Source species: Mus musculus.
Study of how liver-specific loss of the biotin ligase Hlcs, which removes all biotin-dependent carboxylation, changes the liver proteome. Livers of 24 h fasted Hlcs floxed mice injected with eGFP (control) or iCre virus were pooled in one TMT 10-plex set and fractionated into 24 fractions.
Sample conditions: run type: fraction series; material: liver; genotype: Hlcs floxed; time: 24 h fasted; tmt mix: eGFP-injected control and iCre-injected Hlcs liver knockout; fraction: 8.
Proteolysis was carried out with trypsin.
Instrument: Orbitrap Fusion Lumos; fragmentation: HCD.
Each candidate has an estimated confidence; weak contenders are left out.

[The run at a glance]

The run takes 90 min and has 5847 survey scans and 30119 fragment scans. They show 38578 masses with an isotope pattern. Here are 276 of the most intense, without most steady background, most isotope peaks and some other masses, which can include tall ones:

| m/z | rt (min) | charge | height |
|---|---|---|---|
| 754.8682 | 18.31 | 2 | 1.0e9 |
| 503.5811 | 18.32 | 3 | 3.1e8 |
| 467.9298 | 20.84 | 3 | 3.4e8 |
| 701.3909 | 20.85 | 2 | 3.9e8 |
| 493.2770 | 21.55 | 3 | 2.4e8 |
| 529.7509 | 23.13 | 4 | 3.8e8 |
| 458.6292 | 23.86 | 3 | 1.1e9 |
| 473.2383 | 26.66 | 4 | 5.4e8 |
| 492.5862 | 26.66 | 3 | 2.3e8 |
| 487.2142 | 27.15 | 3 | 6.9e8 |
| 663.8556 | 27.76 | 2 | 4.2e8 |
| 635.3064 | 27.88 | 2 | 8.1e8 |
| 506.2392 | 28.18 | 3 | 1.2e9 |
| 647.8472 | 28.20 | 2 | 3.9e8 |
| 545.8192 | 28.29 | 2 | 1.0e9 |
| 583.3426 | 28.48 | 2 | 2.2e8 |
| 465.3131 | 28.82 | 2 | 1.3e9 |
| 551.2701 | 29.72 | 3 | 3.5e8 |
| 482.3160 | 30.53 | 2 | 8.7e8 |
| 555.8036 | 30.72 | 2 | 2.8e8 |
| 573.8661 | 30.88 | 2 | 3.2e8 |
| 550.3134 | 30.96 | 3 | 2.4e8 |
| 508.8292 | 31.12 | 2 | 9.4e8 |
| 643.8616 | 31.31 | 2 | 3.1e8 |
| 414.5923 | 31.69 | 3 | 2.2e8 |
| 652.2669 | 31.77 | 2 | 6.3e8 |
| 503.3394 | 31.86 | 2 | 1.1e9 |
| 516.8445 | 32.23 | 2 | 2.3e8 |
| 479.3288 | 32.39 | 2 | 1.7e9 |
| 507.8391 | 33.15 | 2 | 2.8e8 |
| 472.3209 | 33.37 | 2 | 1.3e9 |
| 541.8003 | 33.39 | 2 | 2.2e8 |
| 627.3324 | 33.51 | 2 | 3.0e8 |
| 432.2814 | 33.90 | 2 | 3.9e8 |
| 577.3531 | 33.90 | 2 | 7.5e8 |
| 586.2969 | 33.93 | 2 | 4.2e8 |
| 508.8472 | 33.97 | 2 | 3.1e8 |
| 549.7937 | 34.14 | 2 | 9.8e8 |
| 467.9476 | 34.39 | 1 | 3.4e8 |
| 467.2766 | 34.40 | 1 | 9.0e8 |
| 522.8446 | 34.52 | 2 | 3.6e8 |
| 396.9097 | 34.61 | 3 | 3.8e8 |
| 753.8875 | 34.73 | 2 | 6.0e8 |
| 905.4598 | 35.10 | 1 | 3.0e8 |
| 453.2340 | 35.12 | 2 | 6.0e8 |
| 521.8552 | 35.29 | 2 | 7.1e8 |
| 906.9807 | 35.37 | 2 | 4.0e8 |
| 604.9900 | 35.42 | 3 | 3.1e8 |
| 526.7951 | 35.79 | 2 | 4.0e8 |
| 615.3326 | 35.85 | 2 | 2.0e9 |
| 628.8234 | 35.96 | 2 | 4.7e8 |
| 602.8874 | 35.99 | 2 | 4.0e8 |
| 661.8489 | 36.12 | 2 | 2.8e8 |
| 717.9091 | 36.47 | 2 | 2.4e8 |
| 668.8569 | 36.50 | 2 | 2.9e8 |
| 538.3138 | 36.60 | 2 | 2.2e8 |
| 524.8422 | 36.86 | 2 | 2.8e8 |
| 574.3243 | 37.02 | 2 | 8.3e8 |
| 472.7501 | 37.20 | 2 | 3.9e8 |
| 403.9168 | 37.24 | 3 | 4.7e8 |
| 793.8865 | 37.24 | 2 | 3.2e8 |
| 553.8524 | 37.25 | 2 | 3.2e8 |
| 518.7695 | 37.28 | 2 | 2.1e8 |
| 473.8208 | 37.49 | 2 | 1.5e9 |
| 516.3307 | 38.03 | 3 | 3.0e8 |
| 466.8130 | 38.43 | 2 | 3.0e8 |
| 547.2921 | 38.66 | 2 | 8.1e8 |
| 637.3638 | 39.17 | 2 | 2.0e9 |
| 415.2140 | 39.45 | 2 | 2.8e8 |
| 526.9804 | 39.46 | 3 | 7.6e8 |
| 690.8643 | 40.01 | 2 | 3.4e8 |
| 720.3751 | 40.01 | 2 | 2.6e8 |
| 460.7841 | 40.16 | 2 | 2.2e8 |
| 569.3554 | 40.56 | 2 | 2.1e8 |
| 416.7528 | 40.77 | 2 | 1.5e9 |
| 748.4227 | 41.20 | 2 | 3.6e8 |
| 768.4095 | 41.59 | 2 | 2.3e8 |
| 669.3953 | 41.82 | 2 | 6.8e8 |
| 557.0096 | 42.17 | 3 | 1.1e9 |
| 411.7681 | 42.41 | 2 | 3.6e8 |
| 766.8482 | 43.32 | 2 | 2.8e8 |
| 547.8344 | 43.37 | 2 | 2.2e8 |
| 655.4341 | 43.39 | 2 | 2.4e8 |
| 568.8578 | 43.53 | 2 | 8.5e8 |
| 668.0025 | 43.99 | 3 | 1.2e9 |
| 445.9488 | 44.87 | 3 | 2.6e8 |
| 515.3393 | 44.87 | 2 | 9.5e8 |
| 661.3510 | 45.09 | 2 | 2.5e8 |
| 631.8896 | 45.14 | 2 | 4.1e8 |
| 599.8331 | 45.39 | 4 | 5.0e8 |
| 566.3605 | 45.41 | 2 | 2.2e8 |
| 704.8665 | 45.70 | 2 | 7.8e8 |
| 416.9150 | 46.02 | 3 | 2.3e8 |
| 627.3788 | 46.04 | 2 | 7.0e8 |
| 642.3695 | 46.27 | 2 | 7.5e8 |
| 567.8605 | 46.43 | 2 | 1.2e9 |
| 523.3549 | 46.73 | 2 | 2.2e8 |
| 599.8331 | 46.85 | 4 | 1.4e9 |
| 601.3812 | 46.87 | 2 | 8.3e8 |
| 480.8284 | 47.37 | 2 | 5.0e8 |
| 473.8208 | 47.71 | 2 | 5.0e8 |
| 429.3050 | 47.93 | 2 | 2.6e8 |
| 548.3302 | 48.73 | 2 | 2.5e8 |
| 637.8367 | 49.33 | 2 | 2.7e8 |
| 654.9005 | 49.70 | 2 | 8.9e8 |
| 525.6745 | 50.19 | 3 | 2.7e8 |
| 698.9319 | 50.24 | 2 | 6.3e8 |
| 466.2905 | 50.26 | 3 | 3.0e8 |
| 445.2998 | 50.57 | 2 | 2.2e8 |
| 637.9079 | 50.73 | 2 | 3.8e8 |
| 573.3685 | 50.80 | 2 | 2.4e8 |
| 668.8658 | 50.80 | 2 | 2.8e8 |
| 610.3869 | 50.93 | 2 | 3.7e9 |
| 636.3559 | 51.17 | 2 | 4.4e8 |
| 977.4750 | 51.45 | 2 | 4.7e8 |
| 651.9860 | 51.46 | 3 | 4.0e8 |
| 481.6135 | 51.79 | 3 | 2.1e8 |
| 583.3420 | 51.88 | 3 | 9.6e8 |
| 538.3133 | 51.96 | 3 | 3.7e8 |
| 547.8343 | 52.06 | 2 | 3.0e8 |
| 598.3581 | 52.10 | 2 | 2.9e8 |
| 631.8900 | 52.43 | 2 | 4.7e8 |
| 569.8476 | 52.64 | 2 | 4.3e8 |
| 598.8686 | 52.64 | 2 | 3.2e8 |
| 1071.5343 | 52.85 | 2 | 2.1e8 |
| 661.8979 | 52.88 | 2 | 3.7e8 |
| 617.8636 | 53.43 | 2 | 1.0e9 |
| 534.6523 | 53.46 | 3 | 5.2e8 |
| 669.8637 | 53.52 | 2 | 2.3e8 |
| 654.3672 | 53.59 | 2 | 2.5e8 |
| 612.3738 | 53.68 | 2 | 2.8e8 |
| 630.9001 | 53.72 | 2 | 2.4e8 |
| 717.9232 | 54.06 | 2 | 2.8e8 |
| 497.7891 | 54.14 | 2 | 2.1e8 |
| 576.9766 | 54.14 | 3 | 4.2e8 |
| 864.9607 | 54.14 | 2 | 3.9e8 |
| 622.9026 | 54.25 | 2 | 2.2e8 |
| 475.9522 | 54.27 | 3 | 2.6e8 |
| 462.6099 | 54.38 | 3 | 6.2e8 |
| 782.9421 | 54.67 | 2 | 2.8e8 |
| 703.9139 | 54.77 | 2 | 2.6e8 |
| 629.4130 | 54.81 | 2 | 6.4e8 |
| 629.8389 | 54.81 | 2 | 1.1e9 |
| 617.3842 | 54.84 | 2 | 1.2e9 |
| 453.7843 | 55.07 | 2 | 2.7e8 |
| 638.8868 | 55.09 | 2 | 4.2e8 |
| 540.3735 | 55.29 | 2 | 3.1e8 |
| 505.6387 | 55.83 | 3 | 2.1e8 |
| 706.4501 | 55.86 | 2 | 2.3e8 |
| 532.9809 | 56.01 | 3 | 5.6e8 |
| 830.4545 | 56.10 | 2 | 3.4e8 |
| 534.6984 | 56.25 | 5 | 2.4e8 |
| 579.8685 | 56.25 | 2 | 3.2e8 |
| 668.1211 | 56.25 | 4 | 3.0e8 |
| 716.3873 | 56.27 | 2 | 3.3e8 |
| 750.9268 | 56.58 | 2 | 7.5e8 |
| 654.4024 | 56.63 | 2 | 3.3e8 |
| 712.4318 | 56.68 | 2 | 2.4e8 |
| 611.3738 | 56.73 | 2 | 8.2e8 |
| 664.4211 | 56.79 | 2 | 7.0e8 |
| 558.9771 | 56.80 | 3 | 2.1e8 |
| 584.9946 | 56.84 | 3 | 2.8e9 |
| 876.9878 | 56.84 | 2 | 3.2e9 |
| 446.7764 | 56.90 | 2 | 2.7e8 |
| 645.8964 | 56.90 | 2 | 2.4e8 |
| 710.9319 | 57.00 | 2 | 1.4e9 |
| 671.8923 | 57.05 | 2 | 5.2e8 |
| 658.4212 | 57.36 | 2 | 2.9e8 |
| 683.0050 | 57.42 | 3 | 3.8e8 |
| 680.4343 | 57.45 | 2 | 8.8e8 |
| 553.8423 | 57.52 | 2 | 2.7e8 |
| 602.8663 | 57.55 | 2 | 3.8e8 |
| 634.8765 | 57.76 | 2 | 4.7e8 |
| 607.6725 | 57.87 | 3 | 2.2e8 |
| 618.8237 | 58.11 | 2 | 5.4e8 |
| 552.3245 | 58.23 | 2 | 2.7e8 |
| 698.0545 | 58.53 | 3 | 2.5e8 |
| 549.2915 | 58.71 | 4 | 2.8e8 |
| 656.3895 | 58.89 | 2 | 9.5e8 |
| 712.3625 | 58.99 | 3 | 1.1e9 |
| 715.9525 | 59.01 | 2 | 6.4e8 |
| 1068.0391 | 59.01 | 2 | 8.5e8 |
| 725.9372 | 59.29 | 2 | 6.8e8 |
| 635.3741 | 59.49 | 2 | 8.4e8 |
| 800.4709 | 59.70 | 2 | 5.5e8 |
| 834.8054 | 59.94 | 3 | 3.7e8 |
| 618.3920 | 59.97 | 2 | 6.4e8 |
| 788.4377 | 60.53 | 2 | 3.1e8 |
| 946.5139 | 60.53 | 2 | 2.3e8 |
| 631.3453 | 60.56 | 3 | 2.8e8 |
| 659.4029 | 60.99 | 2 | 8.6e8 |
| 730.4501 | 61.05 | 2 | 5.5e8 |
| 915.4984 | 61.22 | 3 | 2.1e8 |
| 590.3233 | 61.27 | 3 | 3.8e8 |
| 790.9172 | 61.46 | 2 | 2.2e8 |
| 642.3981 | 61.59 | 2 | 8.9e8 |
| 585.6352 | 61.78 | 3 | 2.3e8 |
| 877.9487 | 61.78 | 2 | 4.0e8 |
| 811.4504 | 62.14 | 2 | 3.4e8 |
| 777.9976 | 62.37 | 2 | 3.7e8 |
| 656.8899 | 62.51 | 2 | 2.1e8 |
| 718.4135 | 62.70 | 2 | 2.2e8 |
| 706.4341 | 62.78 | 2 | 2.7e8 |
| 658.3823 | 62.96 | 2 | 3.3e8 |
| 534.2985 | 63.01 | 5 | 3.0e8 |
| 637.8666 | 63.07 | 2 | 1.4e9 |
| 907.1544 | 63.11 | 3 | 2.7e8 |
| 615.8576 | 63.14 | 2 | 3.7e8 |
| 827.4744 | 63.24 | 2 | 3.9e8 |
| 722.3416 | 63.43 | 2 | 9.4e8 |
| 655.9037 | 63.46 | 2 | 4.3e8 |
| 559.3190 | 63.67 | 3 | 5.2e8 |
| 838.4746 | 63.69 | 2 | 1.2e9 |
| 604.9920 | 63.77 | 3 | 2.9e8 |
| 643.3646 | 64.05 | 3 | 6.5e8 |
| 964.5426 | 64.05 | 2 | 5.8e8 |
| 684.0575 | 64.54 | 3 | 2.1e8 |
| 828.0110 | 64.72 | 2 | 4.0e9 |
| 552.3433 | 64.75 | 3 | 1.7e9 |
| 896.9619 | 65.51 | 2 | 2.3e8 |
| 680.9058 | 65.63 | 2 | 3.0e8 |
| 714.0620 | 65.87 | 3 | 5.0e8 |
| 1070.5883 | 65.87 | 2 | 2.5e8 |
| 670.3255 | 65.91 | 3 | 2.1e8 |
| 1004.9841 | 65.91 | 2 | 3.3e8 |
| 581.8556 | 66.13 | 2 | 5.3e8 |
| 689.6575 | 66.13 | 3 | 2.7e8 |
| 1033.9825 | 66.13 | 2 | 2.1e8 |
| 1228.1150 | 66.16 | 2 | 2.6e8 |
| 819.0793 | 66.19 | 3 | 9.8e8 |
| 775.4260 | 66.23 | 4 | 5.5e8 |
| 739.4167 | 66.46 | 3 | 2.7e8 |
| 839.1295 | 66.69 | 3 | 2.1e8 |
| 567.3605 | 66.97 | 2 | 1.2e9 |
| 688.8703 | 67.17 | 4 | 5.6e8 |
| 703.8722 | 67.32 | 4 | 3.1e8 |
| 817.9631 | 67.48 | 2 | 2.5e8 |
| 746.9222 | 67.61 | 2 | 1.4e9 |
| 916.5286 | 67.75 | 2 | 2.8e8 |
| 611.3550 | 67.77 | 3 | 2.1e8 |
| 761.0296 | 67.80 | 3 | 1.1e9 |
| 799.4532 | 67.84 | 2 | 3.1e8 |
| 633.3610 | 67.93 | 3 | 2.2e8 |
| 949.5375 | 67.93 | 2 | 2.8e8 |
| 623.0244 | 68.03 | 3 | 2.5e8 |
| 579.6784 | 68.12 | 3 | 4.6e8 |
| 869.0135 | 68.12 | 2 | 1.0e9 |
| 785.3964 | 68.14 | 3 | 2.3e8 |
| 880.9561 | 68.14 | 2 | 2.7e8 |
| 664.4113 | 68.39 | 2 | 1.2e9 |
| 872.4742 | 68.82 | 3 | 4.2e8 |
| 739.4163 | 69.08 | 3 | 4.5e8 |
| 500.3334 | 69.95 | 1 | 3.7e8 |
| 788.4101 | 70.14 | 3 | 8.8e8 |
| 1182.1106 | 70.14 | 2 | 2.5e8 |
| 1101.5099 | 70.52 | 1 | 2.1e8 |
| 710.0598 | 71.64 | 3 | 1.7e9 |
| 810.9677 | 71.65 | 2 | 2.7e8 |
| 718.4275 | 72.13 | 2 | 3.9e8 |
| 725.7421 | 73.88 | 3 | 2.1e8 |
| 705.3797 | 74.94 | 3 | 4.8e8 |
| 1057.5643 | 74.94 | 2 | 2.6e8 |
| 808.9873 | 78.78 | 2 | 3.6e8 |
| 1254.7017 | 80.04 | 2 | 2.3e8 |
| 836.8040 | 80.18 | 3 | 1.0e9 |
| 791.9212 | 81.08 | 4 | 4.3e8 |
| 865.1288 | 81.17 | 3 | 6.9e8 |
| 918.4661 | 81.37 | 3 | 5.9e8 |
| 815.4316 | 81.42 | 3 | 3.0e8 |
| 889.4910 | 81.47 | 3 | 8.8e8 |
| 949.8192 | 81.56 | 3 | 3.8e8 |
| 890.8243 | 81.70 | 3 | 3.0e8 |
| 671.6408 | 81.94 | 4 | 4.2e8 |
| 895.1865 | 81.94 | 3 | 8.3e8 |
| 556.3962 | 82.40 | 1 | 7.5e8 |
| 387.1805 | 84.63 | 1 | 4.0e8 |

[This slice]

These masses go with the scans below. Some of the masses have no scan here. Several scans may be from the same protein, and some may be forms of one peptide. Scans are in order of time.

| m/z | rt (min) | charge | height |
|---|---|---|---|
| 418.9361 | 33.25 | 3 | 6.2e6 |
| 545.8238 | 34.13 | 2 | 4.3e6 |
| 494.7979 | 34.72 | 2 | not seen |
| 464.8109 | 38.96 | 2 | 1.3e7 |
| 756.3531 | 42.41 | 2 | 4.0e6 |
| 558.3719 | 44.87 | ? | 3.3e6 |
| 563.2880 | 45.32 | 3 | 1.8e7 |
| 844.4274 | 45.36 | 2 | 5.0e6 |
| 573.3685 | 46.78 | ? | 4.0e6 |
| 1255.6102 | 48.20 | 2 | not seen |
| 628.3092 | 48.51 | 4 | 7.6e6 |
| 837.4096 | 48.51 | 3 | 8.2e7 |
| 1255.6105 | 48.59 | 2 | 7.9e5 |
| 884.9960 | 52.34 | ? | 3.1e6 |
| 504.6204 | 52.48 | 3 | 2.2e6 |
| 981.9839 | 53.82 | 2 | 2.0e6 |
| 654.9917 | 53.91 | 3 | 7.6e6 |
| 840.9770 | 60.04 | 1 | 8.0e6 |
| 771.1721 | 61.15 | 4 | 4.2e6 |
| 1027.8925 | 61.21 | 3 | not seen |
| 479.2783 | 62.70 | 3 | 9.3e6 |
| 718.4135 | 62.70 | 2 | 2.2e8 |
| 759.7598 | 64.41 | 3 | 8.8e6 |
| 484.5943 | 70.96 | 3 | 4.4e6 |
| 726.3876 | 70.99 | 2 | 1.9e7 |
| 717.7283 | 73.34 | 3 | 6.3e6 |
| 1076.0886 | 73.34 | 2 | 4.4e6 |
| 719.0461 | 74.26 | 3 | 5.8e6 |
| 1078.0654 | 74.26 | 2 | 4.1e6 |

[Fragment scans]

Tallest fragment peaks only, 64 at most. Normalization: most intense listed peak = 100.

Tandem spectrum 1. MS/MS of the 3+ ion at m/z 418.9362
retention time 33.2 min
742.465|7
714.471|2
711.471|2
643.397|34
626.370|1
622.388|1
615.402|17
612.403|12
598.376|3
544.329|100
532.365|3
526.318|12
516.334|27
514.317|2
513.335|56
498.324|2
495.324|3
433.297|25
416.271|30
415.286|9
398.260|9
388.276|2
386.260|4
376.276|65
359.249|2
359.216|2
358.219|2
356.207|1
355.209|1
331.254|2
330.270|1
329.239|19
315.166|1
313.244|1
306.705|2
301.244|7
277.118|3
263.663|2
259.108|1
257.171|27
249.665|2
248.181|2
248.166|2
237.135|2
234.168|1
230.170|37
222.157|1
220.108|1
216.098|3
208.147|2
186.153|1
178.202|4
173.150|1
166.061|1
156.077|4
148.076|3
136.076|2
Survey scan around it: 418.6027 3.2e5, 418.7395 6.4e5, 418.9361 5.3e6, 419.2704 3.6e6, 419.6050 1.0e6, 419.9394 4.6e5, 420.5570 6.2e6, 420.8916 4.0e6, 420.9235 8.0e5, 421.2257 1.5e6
Top hit: (+229.16)-VSQVVHK(+229.16) (high)
Ions assigned:
376.276	y1
513.335	y2
257.171	y2^2
612.403	y3
306.705	y3^2
711.471	y4
329.239	b1
416.271	b2
544.329	b3
643.397	b4
742.465	b5
359.249	y1-NH3
495.324	y2-H2O
398.260	b2-H2O
526.318	b3-H2O
626.370	b4-NH3
301.244	a1
388.276	a2
516.334	a3
615.402	a4
714.471	a5
216.098	int SQ
237.135	int VH
315.166	int SQV
230.170	tag ion

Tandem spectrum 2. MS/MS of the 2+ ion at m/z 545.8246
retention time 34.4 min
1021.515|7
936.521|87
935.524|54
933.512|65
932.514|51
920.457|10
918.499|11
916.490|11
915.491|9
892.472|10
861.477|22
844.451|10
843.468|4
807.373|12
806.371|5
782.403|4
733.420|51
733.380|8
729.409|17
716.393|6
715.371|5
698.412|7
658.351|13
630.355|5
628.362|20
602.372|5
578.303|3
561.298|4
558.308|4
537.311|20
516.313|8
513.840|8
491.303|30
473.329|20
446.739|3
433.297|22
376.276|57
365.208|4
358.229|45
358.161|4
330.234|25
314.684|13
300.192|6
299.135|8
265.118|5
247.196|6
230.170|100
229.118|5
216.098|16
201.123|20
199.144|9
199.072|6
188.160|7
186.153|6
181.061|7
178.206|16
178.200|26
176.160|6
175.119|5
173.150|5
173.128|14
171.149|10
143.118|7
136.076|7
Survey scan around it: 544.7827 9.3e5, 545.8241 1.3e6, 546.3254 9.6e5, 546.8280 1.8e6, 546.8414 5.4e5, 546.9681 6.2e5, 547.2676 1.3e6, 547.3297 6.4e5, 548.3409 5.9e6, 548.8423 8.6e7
Top hit: no reliable match

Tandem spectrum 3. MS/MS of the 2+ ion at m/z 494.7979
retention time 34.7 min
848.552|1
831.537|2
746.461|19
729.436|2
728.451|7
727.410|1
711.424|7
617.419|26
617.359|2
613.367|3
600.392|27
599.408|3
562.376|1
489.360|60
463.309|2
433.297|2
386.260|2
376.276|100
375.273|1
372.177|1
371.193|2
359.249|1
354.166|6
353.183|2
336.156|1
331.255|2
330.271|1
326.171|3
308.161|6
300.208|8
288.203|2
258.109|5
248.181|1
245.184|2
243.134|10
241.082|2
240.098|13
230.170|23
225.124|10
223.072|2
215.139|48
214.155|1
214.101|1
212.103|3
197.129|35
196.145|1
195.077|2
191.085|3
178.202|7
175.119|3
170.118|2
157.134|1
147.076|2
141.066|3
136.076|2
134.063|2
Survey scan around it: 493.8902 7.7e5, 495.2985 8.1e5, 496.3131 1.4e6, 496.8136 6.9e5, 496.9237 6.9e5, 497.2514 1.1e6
Top hit: EIEAIGK(+229.16) (medium)
Ions assigned:
376.276	y1
433.297	y2
617.419	y4
746.461	y5
243.134	b2
372.177	b3
359.249	y1-NH3
599.408	y4-H2O
600.392	y4-NH3
728.451	y5-H2O
729.436	y5-NH3
225.124	b2-H2O
354.166	b3-H2O
215.139	a2
371.193	int EAIG
230.170	tag ion

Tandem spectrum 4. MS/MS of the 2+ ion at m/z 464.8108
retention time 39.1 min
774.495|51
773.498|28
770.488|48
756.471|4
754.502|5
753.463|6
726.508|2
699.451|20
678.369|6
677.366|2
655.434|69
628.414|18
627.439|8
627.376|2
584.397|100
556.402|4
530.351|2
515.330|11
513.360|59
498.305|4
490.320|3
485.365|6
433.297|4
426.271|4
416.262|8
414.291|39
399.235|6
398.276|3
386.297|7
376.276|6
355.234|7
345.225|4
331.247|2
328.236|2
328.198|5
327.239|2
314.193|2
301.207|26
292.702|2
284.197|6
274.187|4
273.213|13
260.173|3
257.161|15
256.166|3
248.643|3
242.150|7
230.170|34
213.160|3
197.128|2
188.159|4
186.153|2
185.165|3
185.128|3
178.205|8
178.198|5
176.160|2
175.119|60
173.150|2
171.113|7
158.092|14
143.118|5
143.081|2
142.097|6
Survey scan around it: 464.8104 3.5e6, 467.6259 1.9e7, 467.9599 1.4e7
Top hit: (+229.16)-ALVAAVR (high)
Ions assigned:
175.119	y1
274.187	y2
345.225	y3
416.262	y4
515.330	y5
628.414	y6
301.207	b1
414.291	b2
513.360	b3
584.397	b4
655.434	b5
754.502	b6
158.092	y1-NH3
257.161	y2-NH3
328.198	y3-NH3
399.235	y4-NH3
498.305	y5-NH3
273.213	a1
386.297	a2
485.365	a3
556.402	a4
627.439	a5
726.508	a6
143.081	int AA
143.118	int VA-CO
171.113	int VA
185.165	int LV-CO
213.160	int LV
242.150	int VAA
284.197	int LVA
355.234	int LVAA
230.170	tag ion

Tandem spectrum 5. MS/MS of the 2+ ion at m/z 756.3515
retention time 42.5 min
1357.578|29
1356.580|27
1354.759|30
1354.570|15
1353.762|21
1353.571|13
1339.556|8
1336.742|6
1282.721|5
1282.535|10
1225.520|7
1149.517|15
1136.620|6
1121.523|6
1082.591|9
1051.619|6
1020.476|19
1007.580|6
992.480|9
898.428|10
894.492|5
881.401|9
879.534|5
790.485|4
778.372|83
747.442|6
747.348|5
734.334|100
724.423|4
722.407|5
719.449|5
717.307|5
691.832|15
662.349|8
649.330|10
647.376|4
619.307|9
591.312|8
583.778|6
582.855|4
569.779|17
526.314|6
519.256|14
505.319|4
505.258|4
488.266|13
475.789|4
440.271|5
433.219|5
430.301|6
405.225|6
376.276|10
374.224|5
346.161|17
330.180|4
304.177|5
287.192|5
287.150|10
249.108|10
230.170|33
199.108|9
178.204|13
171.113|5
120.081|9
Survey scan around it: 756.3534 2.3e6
Top hit: (+229.16)-GSNMDFREPTE (high)
Ions assigned:
249.108	y2
346.161	y3
778.372	y6
1225.520	y10
287.192	b1
374.224	b2
488.266	b3
619.307	b4
734.334	b5
881.401	b6
519.256	b7^2
583.778	b8^2
717.307	b5-NH3
1020.476	b7-NH3
1149.517	b8-NH3
591.312	a4
747.348	prec-H2O^2
171.113	int PT-CO
199.108	int PT
304.177	int FR
433.219	int FRE
120.081	immonium F
230.170	tag ion

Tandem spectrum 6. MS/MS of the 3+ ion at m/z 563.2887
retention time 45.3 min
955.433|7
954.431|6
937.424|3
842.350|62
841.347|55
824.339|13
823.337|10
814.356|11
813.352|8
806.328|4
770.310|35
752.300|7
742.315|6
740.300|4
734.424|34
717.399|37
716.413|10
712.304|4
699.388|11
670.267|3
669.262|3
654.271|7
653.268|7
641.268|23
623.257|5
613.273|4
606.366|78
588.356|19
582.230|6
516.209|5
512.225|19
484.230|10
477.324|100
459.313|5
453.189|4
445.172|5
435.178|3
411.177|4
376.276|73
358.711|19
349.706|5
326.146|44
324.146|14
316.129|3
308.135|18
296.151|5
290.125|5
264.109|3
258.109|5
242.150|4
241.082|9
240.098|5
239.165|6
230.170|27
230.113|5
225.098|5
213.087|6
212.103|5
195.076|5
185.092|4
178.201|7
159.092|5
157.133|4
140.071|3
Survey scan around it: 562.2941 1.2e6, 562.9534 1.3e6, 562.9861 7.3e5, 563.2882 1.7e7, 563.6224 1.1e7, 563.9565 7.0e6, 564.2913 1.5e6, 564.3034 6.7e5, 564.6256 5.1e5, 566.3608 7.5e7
Top hit: TSHWEEAIQETK(+229.16) (high)
Ions assigned:
376.276	y1
477.324	y2
239.165	y2^2
606.366	y3
734.424	y4
326.146	b3
512.225	b4
641.268	b5
770.310	b6
841.347	b7
954.431	b8
459.313	y2-H2O
588.356	y3-H2O
716.413	y4-H2O
717.399	y4-NH3
358.711	y4-H2O^2
308.135	b3-H2O
623.257	b5-H2O
752.300	b6-H2O
823.337	b7-H2O
484.230	a4
613.273	a5
742.315	a6
813.352	a7
225.098	int SH
230.113	int QE-CO
240.098	int QE-H2O
242.150	int IQ
258.109	int QE
296.151	int HW-CO
316.129	int WE
324.146	int HW
411.177	int SHW
435.178	int HWE-H2O
445.172	int WEE
453.189	int HWE
516.209	int WEEA
582.230	int HWEE
159.092	immonium W
230.170	tag ion

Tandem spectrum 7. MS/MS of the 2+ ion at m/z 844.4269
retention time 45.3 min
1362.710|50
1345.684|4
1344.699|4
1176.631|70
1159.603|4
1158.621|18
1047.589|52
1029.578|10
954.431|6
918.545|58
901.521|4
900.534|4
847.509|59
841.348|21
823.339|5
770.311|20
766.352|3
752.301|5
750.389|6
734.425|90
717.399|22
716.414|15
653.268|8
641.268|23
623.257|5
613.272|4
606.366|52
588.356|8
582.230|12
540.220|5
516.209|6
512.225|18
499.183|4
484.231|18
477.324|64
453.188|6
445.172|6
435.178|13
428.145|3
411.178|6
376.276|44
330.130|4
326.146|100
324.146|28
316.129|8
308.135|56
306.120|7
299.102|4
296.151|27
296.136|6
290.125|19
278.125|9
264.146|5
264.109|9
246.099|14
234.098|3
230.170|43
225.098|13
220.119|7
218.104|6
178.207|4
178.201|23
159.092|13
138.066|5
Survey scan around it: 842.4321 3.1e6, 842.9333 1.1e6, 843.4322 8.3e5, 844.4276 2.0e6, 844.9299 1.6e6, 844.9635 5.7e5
The same neutral mass as scan 6, at another charge and at about the same time. The peaks in common include that scan's b5, b6, b7, b8, y1, y2, y3 and y4.
Top hit: TSHWEEAIQETK(+229.16) (high)
Ions assigned:
376.276	y1
477.324	y2
606.366	y3
734.425	y4
847.509	y5
918.545	y6
1047.589	y7
1176.631	y8
1362.710	y9
750.389	y10^2
326.146	b3
512.225	b4
641.268	b5
770.311	b6
841.348	b7
954.431	b8
588.356	y3-H2O
716.414	y4-H2O
717.399	y4-NH3
900.534	y6-H2O
901.521	y6-NH3
1029.578	y7-H2O
1158.621	y8-H2O
1159.603	y8-NH3
1344.699	y9-H2O
1345.684	y9-NH3
308.135	b3-H2O
623.257	b5-H2O
752.301	b6-H2O
823.339	b7-H2O
484.231	a4
613.272	a5
225.098	int SH
296.151	int HW-CO
316.129	int WE
324.146	int HW
330.130	int EEA
411.178	int SHW
435.178	int HWE-H2O
445.172	int WEE
453.188	int HWE
516.209	int WEEA
540.220	int SHWE
582.230	int HWEE
159.092	immonium W
230.170	tag ion

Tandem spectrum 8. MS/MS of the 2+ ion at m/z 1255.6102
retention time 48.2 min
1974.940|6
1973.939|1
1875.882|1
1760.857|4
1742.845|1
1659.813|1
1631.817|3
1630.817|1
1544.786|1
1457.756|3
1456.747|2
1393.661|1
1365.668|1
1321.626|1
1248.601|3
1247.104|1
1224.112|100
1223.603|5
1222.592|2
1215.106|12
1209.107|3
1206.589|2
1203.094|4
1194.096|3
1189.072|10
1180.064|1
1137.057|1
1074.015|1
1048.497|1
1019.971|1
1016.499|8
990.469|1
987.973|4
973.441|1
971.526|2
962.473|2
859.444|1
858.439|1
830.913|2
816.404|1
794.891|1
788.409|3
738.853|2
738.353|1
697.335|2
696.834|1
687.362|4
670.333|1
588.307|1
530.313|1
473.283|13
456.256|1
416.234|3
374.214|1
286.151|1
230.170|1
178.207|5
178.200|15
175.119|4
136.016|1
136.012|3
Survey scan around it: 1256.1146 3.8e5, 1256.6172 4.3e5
Top hit: (+229.16)-ADRDESSPYAAM(+15.99)LAAQDVAQR (high)
Ions assigned:
175.119	y1
374.214	y3
473.283	y4
588.307	y5
858.439	y8
971.526	y9
416.234	b2
687.362	b4
816.404	b5
990.469	b7
1321.626	b10
696.834	b11^2
286.151	y2-NH3
456.256	y4-NH3
1456.747	y14-CH4SO
1630.817	y16-CH4SO
670.333	b4-NH3
973.441	b7-NH3
1659.813	b14-CH4SO
1973.939	b17-CH4SO
788.409	a5
962.473	a7
1223.603	prec-CH4SO^2
1247.104	prec-NH3^2
230.170	tag ion
697.335	b11^2 13C
859.444	y8 13C
1457.756	y14-CH4SO 13C

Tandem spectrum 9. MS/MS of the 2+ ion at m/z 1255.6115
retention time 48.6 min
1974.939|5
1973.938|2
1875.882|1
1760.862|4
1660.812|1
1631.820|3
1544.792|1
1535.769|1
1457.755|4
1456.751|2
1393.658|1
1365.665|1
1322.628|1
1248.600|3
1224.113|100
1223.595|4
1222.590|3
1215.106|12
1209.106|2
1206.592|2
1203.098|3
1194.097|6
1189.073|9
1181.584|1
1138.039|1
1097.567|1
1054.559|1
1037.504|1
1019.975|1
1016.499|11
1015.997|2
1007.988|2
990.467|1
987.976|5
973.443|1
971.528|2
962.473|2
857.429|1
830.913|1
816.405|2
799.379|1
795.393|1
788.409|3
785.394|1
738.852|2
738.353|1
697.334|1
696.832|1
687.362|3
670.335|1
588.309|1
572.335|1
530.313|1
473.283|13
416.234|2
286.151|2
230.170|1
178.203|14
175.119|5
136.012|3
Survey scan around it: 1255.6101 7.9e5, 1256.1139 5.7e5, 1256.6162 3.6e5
Same precursor as scan 8 and at about the same time. Shared peaks include that scan's b4, b5, b7, b11^2, y1, y4, y5 and y9.
Top hit: (+229.16)-ADRDESSPYAAM(+15.99)LAAQDVAQR (fairly high)
Ions assigned:
175.119	y1
473.283	y4
588.309	y5
971.528	y9
416.234	b2
572.335	b3
687.362	b4
816.405	b5
990.467	b7
696.832	b11^2
286.151	y2-NH3
1054.559	y10-CH4SO
1456.751	y14-CH4SO
795.393	y15-H2O^2
670.335	b4-NH3
799.379	b5-NH3
973.443	b7-NH3
1973.938	b17-CH4SO
788.409	a5
962.473	a7
230.170	tag ion
697.334	b11^2 13C
1457.755	y14-CH4SO 13C

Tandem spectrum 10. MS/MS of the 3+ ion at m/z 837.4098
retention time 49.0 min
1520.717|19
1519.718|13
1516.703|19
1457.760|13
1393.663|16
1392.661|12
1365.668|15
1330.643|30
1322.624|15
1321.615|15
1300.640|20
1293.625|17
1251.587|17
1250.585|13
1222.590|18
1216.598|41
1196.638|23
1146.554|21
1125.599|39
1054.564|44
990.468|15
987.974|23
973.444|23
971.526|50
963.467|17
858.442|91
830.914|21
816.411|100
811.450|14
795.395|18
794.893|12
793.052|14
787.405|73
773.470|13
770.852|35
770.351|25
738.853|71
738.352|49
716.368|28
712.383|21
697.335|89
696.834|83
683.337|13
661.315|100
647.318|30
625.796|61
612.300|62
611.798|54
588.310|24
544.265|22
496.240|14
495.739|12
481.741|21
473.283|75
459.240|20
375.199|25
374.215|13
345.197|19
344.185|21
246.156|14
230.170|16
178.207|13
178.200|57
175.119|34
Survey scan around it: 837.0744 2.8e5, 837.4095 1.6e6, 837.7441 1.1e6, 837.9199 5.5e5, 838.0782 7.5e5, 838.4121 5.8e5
Same neutral mass as scan 9, in a different charge state and at about the same time. Shared peaks include that scan's b5, b7, b11^2, y1, y4, y5 and y9.
Top hit: (+229.16)-ADRDESSPYAAM(+15.99)LAAQDVAQR (high)
Ions assigned:
175.119	y1
374.215	y3
473.283	y4
588.310	y5
716.368	y6
787.405	y7
858.442	y8
971.526	y9
344.185	b4^2
816.411	b5
990.468	b7
495.739	b7^2
544.265	b8^2
1250.585	b9
625.796	b9^2
1321.615	b10
661.315	b10^2
1392.661	b11
696.834	b11^2
770.351	b12^2
1054.564	y10-CH4SO
1125.599	y11-CH4SO
1196.638	y12-CH4SO
795.395	y15-H2O^2
973.444	b7-NH3
1222.590	a9
1293.625	a10
230.170	tag ion
496.240	b7^2 13C
697.335	b11^2 13C
770.852	b12^2 13C
1251.587	b9 13C
1322.624	b10 13C
1393.663	b11 13C

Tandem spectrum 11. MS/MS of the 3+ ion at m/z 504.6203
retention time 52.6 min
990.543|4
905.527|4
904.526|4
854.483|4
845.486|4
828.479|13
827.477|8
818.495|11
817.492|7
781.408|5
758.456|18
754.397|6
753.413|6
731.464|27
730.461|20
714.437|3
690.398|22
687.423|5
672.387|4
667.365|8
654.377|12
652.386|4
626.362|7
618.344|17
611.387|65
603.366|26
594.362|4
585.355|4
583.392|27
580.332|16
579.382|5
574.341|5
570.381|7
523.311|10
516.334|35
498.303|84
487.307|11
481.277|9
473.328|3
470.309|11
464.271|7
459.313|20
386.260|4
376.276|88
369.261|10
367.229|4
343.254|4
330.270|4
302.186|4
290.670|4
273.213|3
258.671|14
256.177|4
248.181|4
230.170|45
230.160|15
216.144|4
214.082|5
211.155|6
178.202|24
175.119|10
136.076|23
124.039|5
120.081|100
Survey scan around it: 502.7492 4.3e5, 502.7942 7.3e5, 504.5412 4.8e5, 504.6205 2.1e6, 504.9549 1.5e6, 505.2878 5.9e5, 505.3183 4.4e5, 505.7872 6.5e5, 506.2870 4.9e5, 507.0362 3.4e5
Top hit: RVLELFSSGM(+15.99)K(+229.16) (high)
Ions assigned:
376.276	y1
523.311	y2
580.332	y3
290.670	y3^2
667.365	y4
754.397	y5
256.177	b2
369.261	b3
498.303	b4
611.387	b5
758.456	b6
845.486	b7
459.313	y2-CH4SO
516.334	y3-CH4SO
258.671	y3-CH4SO^2
603.366	y4-CH4SO
690.398	y5-CH4SO
120.081	b2-NH3^2
481.277	b4-NH3
594.362	b5-NH3
827.477	b7-H2O
470.309	a4
583.392	a5
730.461	a6
817.492	a7
230.170	tag ion

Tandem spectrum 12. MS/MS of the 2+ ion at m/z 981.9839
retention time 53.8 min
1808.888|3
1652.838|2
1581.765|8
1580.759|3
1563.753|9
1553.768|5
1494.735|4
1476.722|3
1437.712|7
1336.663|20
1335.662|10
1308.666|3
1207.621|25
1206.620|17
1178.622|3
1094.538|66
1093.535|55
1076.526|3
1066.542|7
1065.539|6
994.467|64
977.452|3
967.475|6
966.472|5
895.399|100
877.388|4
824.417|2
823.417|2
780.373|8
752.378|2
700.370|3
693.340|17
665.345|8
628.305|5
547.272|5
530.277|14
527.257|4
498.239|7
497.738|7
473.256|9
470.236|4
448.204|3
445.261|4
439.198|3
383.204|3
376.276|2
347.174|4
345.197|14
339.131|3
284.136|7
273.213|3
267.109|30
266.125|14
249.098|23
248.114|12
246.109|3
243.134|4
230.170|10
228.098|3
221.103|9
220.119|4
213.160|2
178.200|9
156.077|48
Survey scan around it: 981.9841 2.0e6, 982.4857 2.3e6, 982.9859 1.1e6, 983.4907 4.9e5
Top hit: (+229.16)-DQGYSDVVLETGSVQH (high)
Ions assigned:
156.077	y1
284.136	y2
383.204	y3
470.236	y4
527.257	y5
628.305	y6
345.197	b1
473.256	b2
530.277	b3
693.340	b4
780.373	b5
895.399	b6
994.467	b7
1093.535	b8
1206.620	b9
1335.662	b10
1580.759	b13
266.125	y2-H2O
267.109	y2-NH3
877.388	b6-H2O
445.261	a2
665.345	a4
752.378	a5
966.472	a7
1065.539	a8
1178.622	a9
213.160	int VL
228.098	int TGS-H2O
243.134	int LE
246.109	int TGS
230.170	tag ion
967.475	a7 13C
1066.542	a8 13C
1094.538	b8 13C
1207.621	b9 13C

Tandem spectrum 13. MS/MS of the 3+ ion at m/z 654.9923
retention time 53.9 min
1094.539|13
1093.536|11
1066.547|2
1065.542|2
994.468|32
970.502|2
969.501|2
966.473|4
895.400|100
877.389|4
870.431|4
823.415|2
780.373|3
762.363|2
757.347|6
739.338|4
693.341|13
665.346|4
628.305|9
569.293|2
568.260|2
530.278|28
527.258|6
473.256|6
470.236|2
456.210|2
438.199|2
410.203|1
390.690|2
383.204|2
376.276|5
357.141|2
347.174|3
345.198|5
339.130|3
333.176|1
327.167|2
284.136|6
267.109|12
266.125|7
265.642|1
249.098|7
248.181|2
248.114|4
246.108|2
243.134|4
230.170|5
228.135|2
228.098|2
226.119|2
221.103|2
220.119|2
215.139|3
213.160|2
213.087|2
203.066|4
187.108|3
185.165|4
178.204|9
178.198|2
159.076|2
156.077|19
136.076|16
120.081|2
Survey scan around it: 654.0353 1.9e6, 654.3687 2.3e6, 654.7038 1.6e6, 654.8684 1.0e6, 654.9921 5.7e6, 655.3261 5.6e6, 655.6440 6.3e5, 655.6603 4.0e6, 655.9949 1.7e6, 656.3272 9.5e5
Same neutral mass as scan 12, at another charge and at about the same time. Recurring here: that scan's b7, b8, y1, y2, y3, y4, y5 and y6.
Top hit: (+229.16)-DQGYSDVVLETGSVQH (high)
Ions assigned:
156.077	y1
284.136	y2
383.204	y3
470.236	y4
527.258	y5
628.305	y6
757.347	y7
870.431	y8
969.501	y9
345.198	b1
473.256	b2
530.278	b3
693.341	b4
780.373	b5
895.400	b6
994.468	b7
1093.536	b8
266.125	y2-H2O
267.109	y2-NH3
739.338	y7-H2O
762.363	b5-H2O
877.389	b6-H2O
665.346	a4
966.473	a7
1065.542	a8
159.076	int TG
185.165	int VL-CO
187.108	int SV
203.066	int SD
213.160	int VL
215.139	int LE-CO
228.098	int TGS-H2O
228.135	int VQ
243.134	int LE
246.108	int TGS
136.076	immonium Y
230.170	tag ion
970.502	y9 13C
1066.547	a8 13C
1094.539	b8 13C

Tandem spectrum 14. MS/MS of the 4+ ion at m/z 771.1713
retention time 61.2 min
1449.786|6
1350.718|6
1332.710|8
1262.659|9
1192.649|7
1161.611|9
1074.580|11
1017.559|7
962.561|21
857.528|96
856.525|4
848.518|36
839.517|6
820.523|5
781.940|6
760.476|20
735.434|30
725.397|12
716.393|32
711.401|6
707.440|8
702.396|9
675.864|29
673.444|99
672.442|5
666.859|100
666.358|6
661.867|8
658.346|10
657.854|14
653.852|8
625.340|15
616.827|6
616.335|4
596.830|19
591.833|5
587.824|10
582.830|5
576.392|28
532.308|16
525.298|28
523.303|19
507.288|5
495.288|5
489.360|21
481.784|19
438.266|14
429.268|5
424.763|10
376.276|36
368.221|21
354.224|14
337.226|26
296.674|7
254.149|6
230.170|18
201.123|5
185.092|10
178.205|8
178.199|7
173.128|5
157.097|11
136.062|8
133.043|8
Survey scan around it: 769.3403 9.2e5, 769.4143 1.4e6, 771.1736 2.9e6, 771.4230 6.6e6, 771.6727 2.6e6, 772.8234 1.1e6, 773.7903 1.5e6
Top hit: (+229.16)-AHSPILNTEGTVIGTVTSGC(+57.02)PSPSLK(+229.16) (high)
Ions assigned:
376.276	y1
489.360	y2
576.392	y3
673.444	y4
337.226	y4^2
760.476	y5
857.528	y6
429.268	y6^2
1017.559	y7
1074.580	y8
1161.611	y9
1262.659	y10
438.266	b2
525.298	b3
735.434	b5
368.221	b5^2
848.518	b6
424.763	b6^2
962.561	b7
481.784	b7^2
532.308	b8^2
1192.649	b9
596.830	b9^2
625.340	b10^2
1350.718	b11
675.864	b11^2
1449.786	b12
725.397	b12^2
781.940	b13^2
839.517	y6-H2O
507.288	b3-H2O
254.149	b3-H2O^2
523.303	b8-H2O^2
587.824	b9-H2O^2
616.335	b10-H2O^2
616.827	b10-NH3^2
1332.710	b11-H2O
666.859	b11-H2O^2
716.393	b12-H2O^2
707.440	a5
820.523	a6
157.097	int SP-CO
173.128	int TV-CO
185.092	int SP
201.123	int TV
133.043	immonium C(cam)
230.170	tag ion

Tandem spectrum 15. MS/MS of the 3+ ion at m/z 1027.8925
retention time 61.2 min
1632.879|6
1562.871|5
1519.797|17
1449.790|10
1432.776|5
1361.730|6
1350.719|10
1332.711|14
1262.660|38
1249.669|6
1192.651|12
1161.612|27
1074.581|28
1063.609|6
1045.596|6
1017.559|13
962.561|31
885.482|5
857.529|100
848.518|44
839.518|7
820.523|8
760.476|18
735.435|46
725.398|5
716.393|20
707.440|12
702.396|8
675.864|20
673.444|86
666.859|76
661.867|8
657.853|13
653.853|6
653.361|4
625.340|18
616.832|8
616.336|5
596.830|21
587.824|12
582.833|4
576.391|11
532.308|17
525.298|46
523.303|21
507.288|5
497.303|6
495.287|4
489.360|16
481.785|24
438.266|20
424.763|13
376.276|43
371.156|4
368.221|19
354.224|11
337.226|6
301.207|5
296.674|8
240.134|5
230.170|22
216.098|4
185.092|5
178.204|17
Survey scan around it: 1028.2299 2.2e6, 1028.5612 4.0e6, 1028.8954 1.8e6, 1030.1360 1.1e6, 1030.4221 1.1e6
Same neutral mass as scan 14, in a different charge state and at about the same time. Recurring here: that scan's y4, y4^2, y5, y6, y7, y8, y9 and y10.
Top hit: (+229.16)-AHSPILNTEGTVIGTVTSGC(+57.02)PSPSLK(+229.16) (high)
Ions assigned:
376.276	y1
489.360	y2
576.391	y3
673.444	y4
337.226	y4^2
760.476	y5
857.529	y6
1017.559	y7
1074.581	y8
1161.612	y9
1262.660	y10
1361.730	y11
1519.797	y13
1632.879	y14
301.207	b1
438.266	b2
525.298	b3
735.435	b5
368.221	b5^2
848.518	b6
424.763	b6^2
962.561	b7
481.785	b7^2
1063.609	b8
532.308	b8^2
1192.651	b9
596.830	b9^2
1249.669	b10
625.340	b10^2
1350.719	b11
675.864	b11^2
1449.790	b12
725.398	b12^2
1562.871	b13
839.518	y6-H2O
507.288	b3-H2O
1045.596	b8-H2O
523.303	b8-H2O^2
587.824	b9-H2O^2
616.336	b10-H2O^2
616.832	b10-NH3^2
1332.711	b11-H2O
666.859	b11-H2O^2
716.393	b12-H2O^2
497.303	a3
707.440	a5
820.523	a6
185.092	int SP
216.098	int NT
230.170	tag ion

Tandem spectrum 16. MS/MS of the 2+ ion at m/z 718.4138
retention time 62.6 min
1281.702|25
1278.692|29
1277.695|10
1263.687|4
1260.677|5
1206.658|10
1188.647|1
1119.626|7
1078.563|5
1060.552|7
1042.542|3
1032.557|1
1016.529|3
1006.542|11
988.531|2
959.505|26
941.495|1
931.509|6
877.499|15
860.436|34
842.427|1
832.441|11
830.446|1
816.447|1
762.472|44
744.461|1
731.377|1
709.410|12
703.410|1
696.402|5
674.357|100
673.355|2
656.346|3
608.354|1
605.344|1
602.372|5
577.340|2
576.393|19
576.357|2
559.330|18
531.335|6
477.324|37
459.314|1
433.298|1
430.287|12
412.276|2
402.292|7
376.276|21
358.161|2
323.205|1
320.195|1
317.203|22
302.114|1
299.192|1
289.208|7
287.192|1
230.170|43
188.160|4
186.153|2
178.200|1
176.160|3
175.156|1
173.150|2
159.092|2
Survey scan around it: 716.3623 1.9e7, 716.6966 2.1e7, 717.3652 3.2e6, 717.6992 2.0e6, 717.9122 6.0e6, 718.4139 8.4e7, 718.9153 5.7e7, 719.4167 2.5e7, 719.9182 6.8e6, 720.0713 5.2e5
Top hit: (+229.16)-SLEDWVTK(+229.16) (high)
Ions assigned:
376.276	y1
477.324	y2
576.393	y3
762.472	y4
877.499	y5
1006.542	y6
1119.626	y7
317.203	b1
430.287	b2
559.330	b3
674.357	b4
860.436	b5
959.505	b6
1060.552	b7
459.314	y2-H2O
744.461	y4-H2O
988.531	y6-H2O
412.276	b2-H2O
656.346	b4-H2O
842.427	b5-H2O
941.495	b6-H2O
1042.542	b7-H2O
289.208	a1
402.292	a2
531.335	a3
832.441	a5
931.509	a6
1032.557	a7
709.410	prec-H2O^2
302.114	int DW
358.161	int LED
159.092	immonium W
230.170	tag ion

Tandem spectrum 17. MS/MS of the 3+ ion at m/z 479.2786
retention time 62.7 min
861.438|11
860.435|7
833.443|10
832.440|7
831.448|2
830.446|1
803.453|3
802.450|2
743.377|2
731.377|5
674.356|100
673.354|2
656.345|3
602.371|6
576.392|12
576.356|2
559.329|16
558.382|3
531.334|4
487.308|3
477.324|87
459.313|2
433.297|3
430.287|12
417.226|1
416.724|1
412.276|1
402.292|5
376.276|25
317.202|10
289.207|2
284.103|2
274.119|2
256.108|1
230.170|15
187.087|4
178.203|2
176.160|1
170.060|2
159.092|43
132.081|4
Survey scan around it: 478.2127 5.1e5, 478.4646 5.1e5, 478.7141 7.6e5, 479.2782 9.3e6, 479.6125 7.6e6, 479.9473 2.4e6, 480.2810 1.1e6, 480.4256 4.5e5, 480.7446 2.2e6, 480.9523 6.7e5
The same neutral mass as scan 16, in a different charge state and at about the same time. Shared peaks include that scan's b1, b2, b3, b4, b5, y1, y2 and y3.
Top hit: (+229.16)-SLEDWVTK(+229.16) (high)
Ions assigned:
376.276	y1
477.324	y2
576.392	y3
317.202	b1
430.287	b2
559.329	b3
674.356	b4
860.435	b5
459.313	y2-H2O
558.382	y3-H2O
412.276	b2-H2O
656.345	b4-H2O
289.207	a1
402.292	a2
531.334	a3
832.440	a5
159.092	immonium W
230.170	tag ion

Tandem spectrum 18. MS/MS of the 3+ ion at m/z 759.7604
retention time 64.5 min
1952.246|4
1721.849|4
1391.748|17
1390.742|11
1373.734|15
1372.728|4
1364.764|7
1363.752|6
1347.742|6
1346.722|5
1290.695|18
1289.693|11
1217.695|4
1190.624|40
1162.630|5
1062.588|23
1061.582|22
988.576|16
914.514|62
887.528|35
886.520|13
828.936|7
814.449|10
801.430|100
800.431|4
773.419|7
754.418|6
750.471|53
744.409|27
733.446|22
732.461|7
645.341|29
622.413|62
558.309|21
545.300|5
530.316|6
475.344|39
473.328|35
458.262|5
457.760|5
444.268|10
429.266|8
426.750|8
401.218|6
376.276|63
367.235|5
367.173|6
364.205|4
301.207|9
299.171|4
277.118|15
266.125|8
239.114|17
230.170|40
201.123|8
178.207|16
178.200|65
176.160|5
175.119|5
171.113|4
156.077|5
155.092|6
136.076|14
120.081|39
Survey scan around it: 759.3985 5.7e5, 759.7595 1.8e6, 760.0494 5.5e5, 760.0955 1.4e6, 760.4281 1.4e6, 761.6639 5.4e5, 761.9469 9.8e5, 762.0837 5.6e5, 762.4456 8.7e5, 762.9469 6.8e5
Top hit: (+229.16)-AQESVGIFEVTHQFVK(+229.16) (high)
Ions assigned:
376.276	y1
475.344	y2
622.413	y3
750.471	y4
887.528	y5
444.268	y5^2
988.576	y6
1363.752	y9
301.207	b1
429.266	b2
558.309	b3
645.341	b4
744.409	b5
801.430	b6
914.514	b7
1061.582	b8
1190.624	b9
1289.693	b10
1390.742	b11
732.461	y4-H2O
733.446	y4-NH3
1346.722	y9-NH3
1372.728	b11-H2O
530.316	a3
886.520	a7
1162.630	a9
171.113	int GI
201.123	int VT
239.114	int TH
266.125	int HQ
277.118	int FE
367.173	int THQ
120.081	immonium F
230.170	tag ion
1062.588	b8 13C
1364.764	y9 13C
1391.748	b11 13C

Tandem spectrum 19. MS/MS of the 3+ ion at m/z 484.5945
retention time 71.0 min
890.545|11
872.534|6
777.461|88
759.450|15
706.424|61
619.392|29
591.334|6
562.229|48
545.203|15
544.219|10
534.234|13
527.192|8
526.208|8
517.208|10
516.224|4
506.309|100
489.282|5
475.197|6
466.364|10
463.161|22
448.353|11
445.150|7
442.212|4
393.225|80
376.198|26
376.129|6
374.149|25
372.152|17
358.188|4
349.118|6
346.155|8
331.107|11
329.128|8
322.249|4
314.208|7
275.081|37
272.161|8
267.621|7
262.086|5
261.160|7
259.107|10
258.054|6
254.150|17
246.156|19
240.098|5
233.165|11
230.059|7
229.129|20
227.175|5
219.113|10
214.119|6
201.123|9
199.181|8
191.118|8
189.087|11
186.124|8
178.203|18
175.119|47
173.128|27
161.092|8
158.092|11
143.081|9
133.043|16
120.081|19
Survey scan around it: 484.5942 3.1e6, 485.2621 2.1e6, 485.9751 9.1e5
Top hit: STC(+57.02)NVIASLIFAR (high)
Ions assigned:
175.119	y1
246.156	y2
393.225	y3
506.309	y4
619.392	y5
706.424	y6
777.461	y7
890.545	y8
189.087	b2
349.118	b3
463.161	b4
562.229	b5
158.092	y1-NH3
229.129	y2-NH3
376.198	y3-NH3
489.282	y4-NH3
759.450	y7-H2O
872.534	y8-H2O
331.107	b3-H2O
445.150	b4-H2O
544.219	b5-H2O
545.203	b5-NH3
161.092	a2
534.234	a5
173.128	int SL-CO
186.124	int NV-CO
191.118	int FA-CO
199.181	int LI-CO
201.123	int SL
214.119	int NV
219.113	int FA
227.175	int LI
233.165	int IF-CO
254.150	int IAS-H2O
261.160	int IF
262.086	int TC(+57.02)
272.161	int IAS
275.081	int C(+57.02)N
314.208	int SLI
374.149	int C(+57.02)NV
376.129	int TC(+57.02)N
475.197	int TC(+57.02)NV
120.081	immonium F
133.043	immonium C(cam)

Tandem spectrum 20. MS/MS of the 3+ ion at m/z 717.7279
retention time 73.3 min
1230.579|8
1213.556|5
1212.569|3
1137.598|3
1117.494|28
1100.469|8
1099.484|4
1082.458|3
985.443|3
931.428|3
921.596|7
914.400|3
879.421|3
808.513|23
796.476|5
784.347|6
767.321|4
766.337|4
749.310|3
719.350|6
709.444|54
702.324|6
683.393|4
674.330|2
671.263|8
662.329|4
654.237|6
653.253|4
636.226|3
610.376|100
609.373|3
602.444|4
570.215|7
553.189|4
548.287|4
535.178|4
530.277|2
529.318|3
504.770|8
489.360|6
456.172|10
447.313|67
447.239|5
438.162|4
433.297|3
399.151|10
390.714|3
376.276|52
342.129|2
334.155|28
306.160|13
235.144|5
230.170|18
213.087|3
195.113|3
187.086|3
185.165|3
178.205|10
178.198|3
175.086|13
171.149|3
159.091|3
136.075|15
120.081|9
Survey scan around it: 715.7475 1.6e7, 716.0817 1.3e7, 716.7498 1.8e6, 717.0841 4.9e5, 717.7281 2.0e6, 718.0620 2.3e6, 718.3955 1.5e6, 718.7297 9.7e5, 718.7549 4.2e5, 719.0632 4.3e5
Top hit: FWITNGPDADILVVYAK(+229.16) (high)
Ions assigned:
376.276	y1
447.313	y2
610.376	y3
709.444	y4
808.513	y5
921.596	y6
334.155	b2
447.239	b3
548.287	b4
662.329	b5
719.350	b6
931.428	b8
1117.494	b10
1230.579	b11
530.277	b4-H2O
702.324	b6-NH3
914.400	b8-NH3
985.443	b9-NH3
1099.484	b10-H2O
1100.469	b10-NH3
1212.569	b11-H2O
1213.556	b11-NH3
306.160	a2
213.087	int PD
399.151	int PDAD
120.081	immonium F
136.075	immonium Y
159.091	immonium W
230.170	tag ion

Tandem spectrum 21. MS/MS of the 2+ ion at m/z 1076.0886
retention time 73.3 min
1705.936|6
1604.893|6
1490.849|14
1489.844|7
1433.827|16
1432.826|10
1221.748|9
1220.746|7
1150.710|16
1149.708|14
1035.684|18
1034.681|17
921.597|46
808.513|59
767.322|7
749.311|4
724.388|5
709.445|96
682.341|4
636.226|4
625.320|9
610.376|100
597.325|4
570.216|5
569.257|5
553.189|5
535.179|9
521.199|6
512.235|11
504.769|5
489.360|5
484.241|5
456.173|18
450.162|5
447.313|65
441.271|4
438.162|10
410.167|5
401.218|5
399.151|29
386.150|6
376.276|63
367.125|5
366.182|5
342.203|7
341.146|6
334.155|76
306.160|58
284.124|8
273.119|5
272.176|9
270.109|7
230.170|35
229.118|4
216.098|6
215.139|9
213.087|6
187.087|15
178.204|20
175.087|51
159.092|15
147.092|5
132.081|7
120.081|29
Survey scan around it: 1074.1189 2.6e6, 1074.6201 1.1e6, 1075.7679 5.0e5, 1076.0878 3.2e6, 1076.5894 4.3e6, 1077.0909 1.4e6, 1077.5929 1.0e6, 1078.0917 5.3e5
Same neutral mass as scan 20, at another charge and at about the same time. Recurring here: scan 20's b2, y1, y2, y3, y4, y5 and y6.
Top hit: FWITNGPDADILVVYAK(+229.16) (high)
Ions assigned:
376.276	y1
447.313	y2
610.376	y3
709.445	y4
808.513	y5
921.597	y6
1034.681	y7
1149.708	y8
1220.746	y9
1432.826	y11
1489.844	y12
334.155	b2
306.160	a2
213.087	int PD
215.139	int IT
216.098	int TN
229.118	int DI
270.109	int GPD
273.119	int TNG
284.124	int PDA
341.146	int GPDA
342.203	int DIL
399.151	int PDAD
401.218	int WIT
441.271	int DILV
512.235	int PDADI
625.320	int PDADIL
120.081	immonium F
159.092	immonium W
230.170	tag ion
1035.684	y7 13C
1150.710	y8 13C
1221.748	y9 13C
1433.827	y11 13C

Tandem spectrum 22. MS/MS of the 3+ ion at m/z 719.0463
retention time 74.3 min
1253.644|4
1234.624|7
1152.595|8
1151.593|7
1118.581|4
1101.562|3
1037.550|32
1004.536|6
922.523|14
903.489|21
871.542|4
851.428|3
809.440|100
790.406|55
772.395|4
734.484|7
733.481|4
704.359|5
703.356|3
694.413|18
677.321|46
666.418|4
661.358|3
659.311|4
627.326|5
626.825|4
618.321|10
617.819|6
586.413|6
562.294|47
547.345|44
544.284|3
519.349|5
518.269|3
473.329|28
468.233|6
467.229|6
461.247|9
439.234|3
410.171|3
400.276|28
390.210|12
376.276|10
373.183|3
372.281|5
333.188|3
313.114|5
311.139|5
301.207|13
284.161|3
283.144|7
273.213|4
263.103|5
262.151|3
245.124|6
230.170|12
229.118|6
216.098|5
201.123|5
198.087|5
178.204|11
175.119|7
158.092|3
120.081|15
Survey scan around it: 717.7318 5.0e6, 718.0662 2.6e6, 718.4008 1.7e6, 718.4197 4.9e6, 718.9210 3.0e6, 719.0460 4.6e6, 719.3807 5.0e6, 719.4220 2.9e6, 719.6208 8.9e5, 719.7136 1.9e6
Top hit: (+229.16)-AVFFDLDNTLIDTAGASR (high)
Ions assigned:
175.119	y1
262.151	y2
333.188	y3
390.210	y4
461.247	y5
562.294	y6
677.321	y7
790.406	y8
903.489	y9
1004.536	y10
1118.581	y11
301.207	b1
400.276	b2
547.345	b3
694.413	b4
809.440	b5
922.523	b6
1037.550	b7
1151.593	b8
158.092	y1-NH3
245.124	y2-NH3
373.183	y4-NH3
544.284	y6-H2O
659.311	y7-H2O
772.395	y8-H2O
1101.562	y11-NH3
1234.624	b9-H2O
273.213	a1
372.281	a2
519.349	a3
666.418	a4
198.087	int NT-H2O
201.123	int DL-CO
216.098	int NT
229.118	int DL
263.103	int FD
410.171	int FFD
120.081	immonium F
230.170	tag ion
1152.595	b8 13C

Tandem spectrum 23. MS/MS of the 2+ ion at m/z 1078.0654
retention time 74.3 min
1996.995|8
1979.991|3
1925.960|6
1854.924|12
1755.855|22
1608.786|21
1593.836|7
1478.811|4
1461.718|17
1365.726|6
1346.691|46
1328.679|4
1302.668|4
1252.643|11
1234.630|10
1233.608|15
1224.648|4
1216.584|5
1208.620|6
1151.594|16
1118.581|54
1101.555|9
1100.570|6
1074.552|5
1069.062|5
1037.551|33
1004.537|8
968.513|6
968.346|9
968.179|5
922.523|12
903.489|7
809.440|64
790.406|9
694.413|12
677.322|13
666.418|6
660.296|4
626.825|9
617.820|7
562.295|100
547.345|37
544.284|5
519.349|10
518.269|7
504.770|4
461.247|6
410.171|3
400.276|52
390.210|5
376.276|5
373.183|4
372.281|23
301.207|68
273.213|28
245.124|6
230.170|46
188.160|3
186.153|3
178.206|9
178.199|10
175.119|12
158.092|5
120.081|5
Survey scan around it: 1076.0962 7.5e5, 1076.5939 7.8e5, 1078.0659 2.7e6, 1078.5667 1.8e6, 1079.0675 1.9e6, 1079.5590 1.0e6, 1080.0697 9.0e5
The same neutral mass as scan 22, at another charge and at about the same time. The peaks in common include that scan's y4, y5, y6, y7, y8, y9, y10 and y11.
Top hit: (+229.16)-AVFFDLDNTLIDTAGASR (high)
Ions assigned:
175.119	y1
390.210	y4
461.247	y5
562.295	y6
677.322	y7
790.406	y8
903.489	y9
1004.537	y10
1118.581	y11
1233.608	y12
1346.691	y13
1461.718	y14
1608.786	y15
1755.855	y16
1854.924	y17
301.207	b1
400.276	b2
547.345	b3
694.413	b4
809.440	b5
922.523	b6
1037.551	b7
1151.594	b8
1252.643	b9
1365.726	b10
1478.811	b11
1593.836	b12
158.092	y1-NH3
245.124	y2-NH3
373.183	y4-NH3
544.284	y6-H2O
660.296	y7-NH3
1100.570	y11-H2O
1101.555	y11-NH3
1216.584	y12-NH3
1328.679	y13-H2O
1234.630	b9-H2O
273.213	a1
372.281	a2
519.349	a3
666.418	a4
1224.648	a9
1069.062	prec-H2O^2
410.171	int FFD
120.081	immonium F
230.170	tag ion

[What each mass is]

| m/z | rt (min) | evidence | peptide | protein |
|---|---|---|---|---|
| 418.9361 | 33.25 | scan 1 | (+229.16)-VSQVVHK(+229.16) | Serpina3k (or a close relative) |
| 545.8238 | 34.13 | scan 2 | unassigned | - |
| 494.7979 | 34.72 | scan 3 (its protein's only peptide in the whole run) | EIEAIGK(+229.16) (uncertain) | Sestd1 (or a close relative), if the peptide is right (rests on one peptide) |
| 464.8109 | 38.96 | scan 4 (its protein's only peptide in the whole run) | (+229.16)-ALVAAVR | Mvk (rests on one peptide) |
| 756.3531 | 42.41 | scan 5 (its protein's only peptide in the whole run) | (+229.16)-GSNMDFREPTE | Eif4h (rests on one peptide) |
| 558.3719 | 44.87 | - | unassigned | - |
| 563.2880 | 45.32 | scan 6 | TSHWEEAIQETK(+229.16) | Nanp |
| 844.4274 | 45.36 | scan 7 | TSHWEEAIQETK(+229.16) | Nanp |
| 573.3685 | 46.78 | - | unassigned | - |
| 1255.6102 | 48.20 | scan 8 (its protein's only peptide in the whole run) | (+229.16)-ADRDESSPYAAM(+15.99)LAAQDVAQR | Rps14 (rests on one peptide) |
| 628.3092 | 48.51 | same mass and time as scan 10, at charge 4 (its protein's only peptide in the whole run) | (+229.16)-ADRDESSPYAAM(+15.99)LAAQDVAQR | Rps14 (rests on one peptide) |
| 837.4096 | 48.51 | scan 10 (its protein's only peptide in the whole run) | (+229.16)-ADRDESSPYAAM(+15.99)LAAQDVAQR | Rps14 (rests on one peptide) |
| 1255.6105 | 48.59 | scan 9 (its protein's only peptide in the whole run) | (+229.16)-ADRDESSPYAAM(+15.99)LAAQDVAQR | Rps14 (rests on one peptide) |
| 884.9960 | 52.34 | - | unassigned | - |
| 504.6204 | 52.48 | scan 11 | RVLELFSSGM(+15.99)K(+229.16) | Nat8f2 |
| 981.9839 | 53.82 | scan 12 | (+229.16)-DQGYSDVVLETGSVQH | Nat8f2 |
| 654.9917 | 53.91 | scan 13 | (+229.16)-DQGYSDVVLETGSVQH | Nat8f2 |
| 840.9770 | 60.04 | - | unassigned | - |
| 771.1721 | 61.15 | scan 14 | (+229.16)-AHSPILNTEGTVIGTVTSGC(+57.02)PSPSLK(+229.16) | Amt |
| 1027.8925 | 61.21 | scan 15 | (+229.16)-AHSPILNTEGTVIGTVTSGC(+57.02)PSPSLK(+229.16) | Amt |
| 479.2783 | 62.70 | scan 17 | (+229.16)-SLEDWVTK(+229.16) | Cyp2d9 (or a close relative) |
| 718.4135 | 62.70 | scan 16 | (+229.16)-SLEDWVTK(+229.16) | Cyp2d9 (or a close relative) |
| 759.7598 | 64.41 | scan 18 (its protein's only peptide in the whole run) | (+229.16)-AQESVGIFEVTHQFVK(+229.16) | Czib (rests on one peptide) |
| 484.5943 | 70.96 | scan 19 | STC(+57.02)NVIASLIFAR | Cyp2d9 |
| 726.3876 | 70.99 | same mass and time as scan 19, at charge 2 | STC(+57.02)NVIASLIFAR | Cyp2d9 |
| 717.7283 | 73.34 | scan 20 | FWITNGPDADILVVYAK(+229.16) | Ivd |
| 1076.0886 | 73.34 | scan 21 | FWITNGPDADILVVYAK(+229.16) | Ivd |
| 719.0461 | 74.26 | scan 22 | (+229.16)-AVFFDLDNTLIDTAGASR | Nanp |
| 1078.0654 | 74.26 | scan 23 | (+229.16)-AVFFDLDNTLIDTAGASR | Nanp |

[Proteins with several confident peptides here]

- Scans 6, 7, 22 and 23: 2 peptides of N-acylneuraminate-9-phosphatase (Nanp, Q9CPT3). These scans cover residues 8-25 and 73-84 of its 248 residues.
- Scans 11, 12 and 13: 2 peptides of N-acetyltransferase family 8 member 2 (Nat8f2, Q8CHQ9). These scans cover residues 16-26 and 166-181 of its 238 residues.
- Scans 16, 17 and 19: 2 peptides of Cytochrome P450 2D9 (Cyp2d9, P11714). These scans cover residues 151-158 and 184-196 of its 504 residues. 1 of the peptides could also come from a close relative.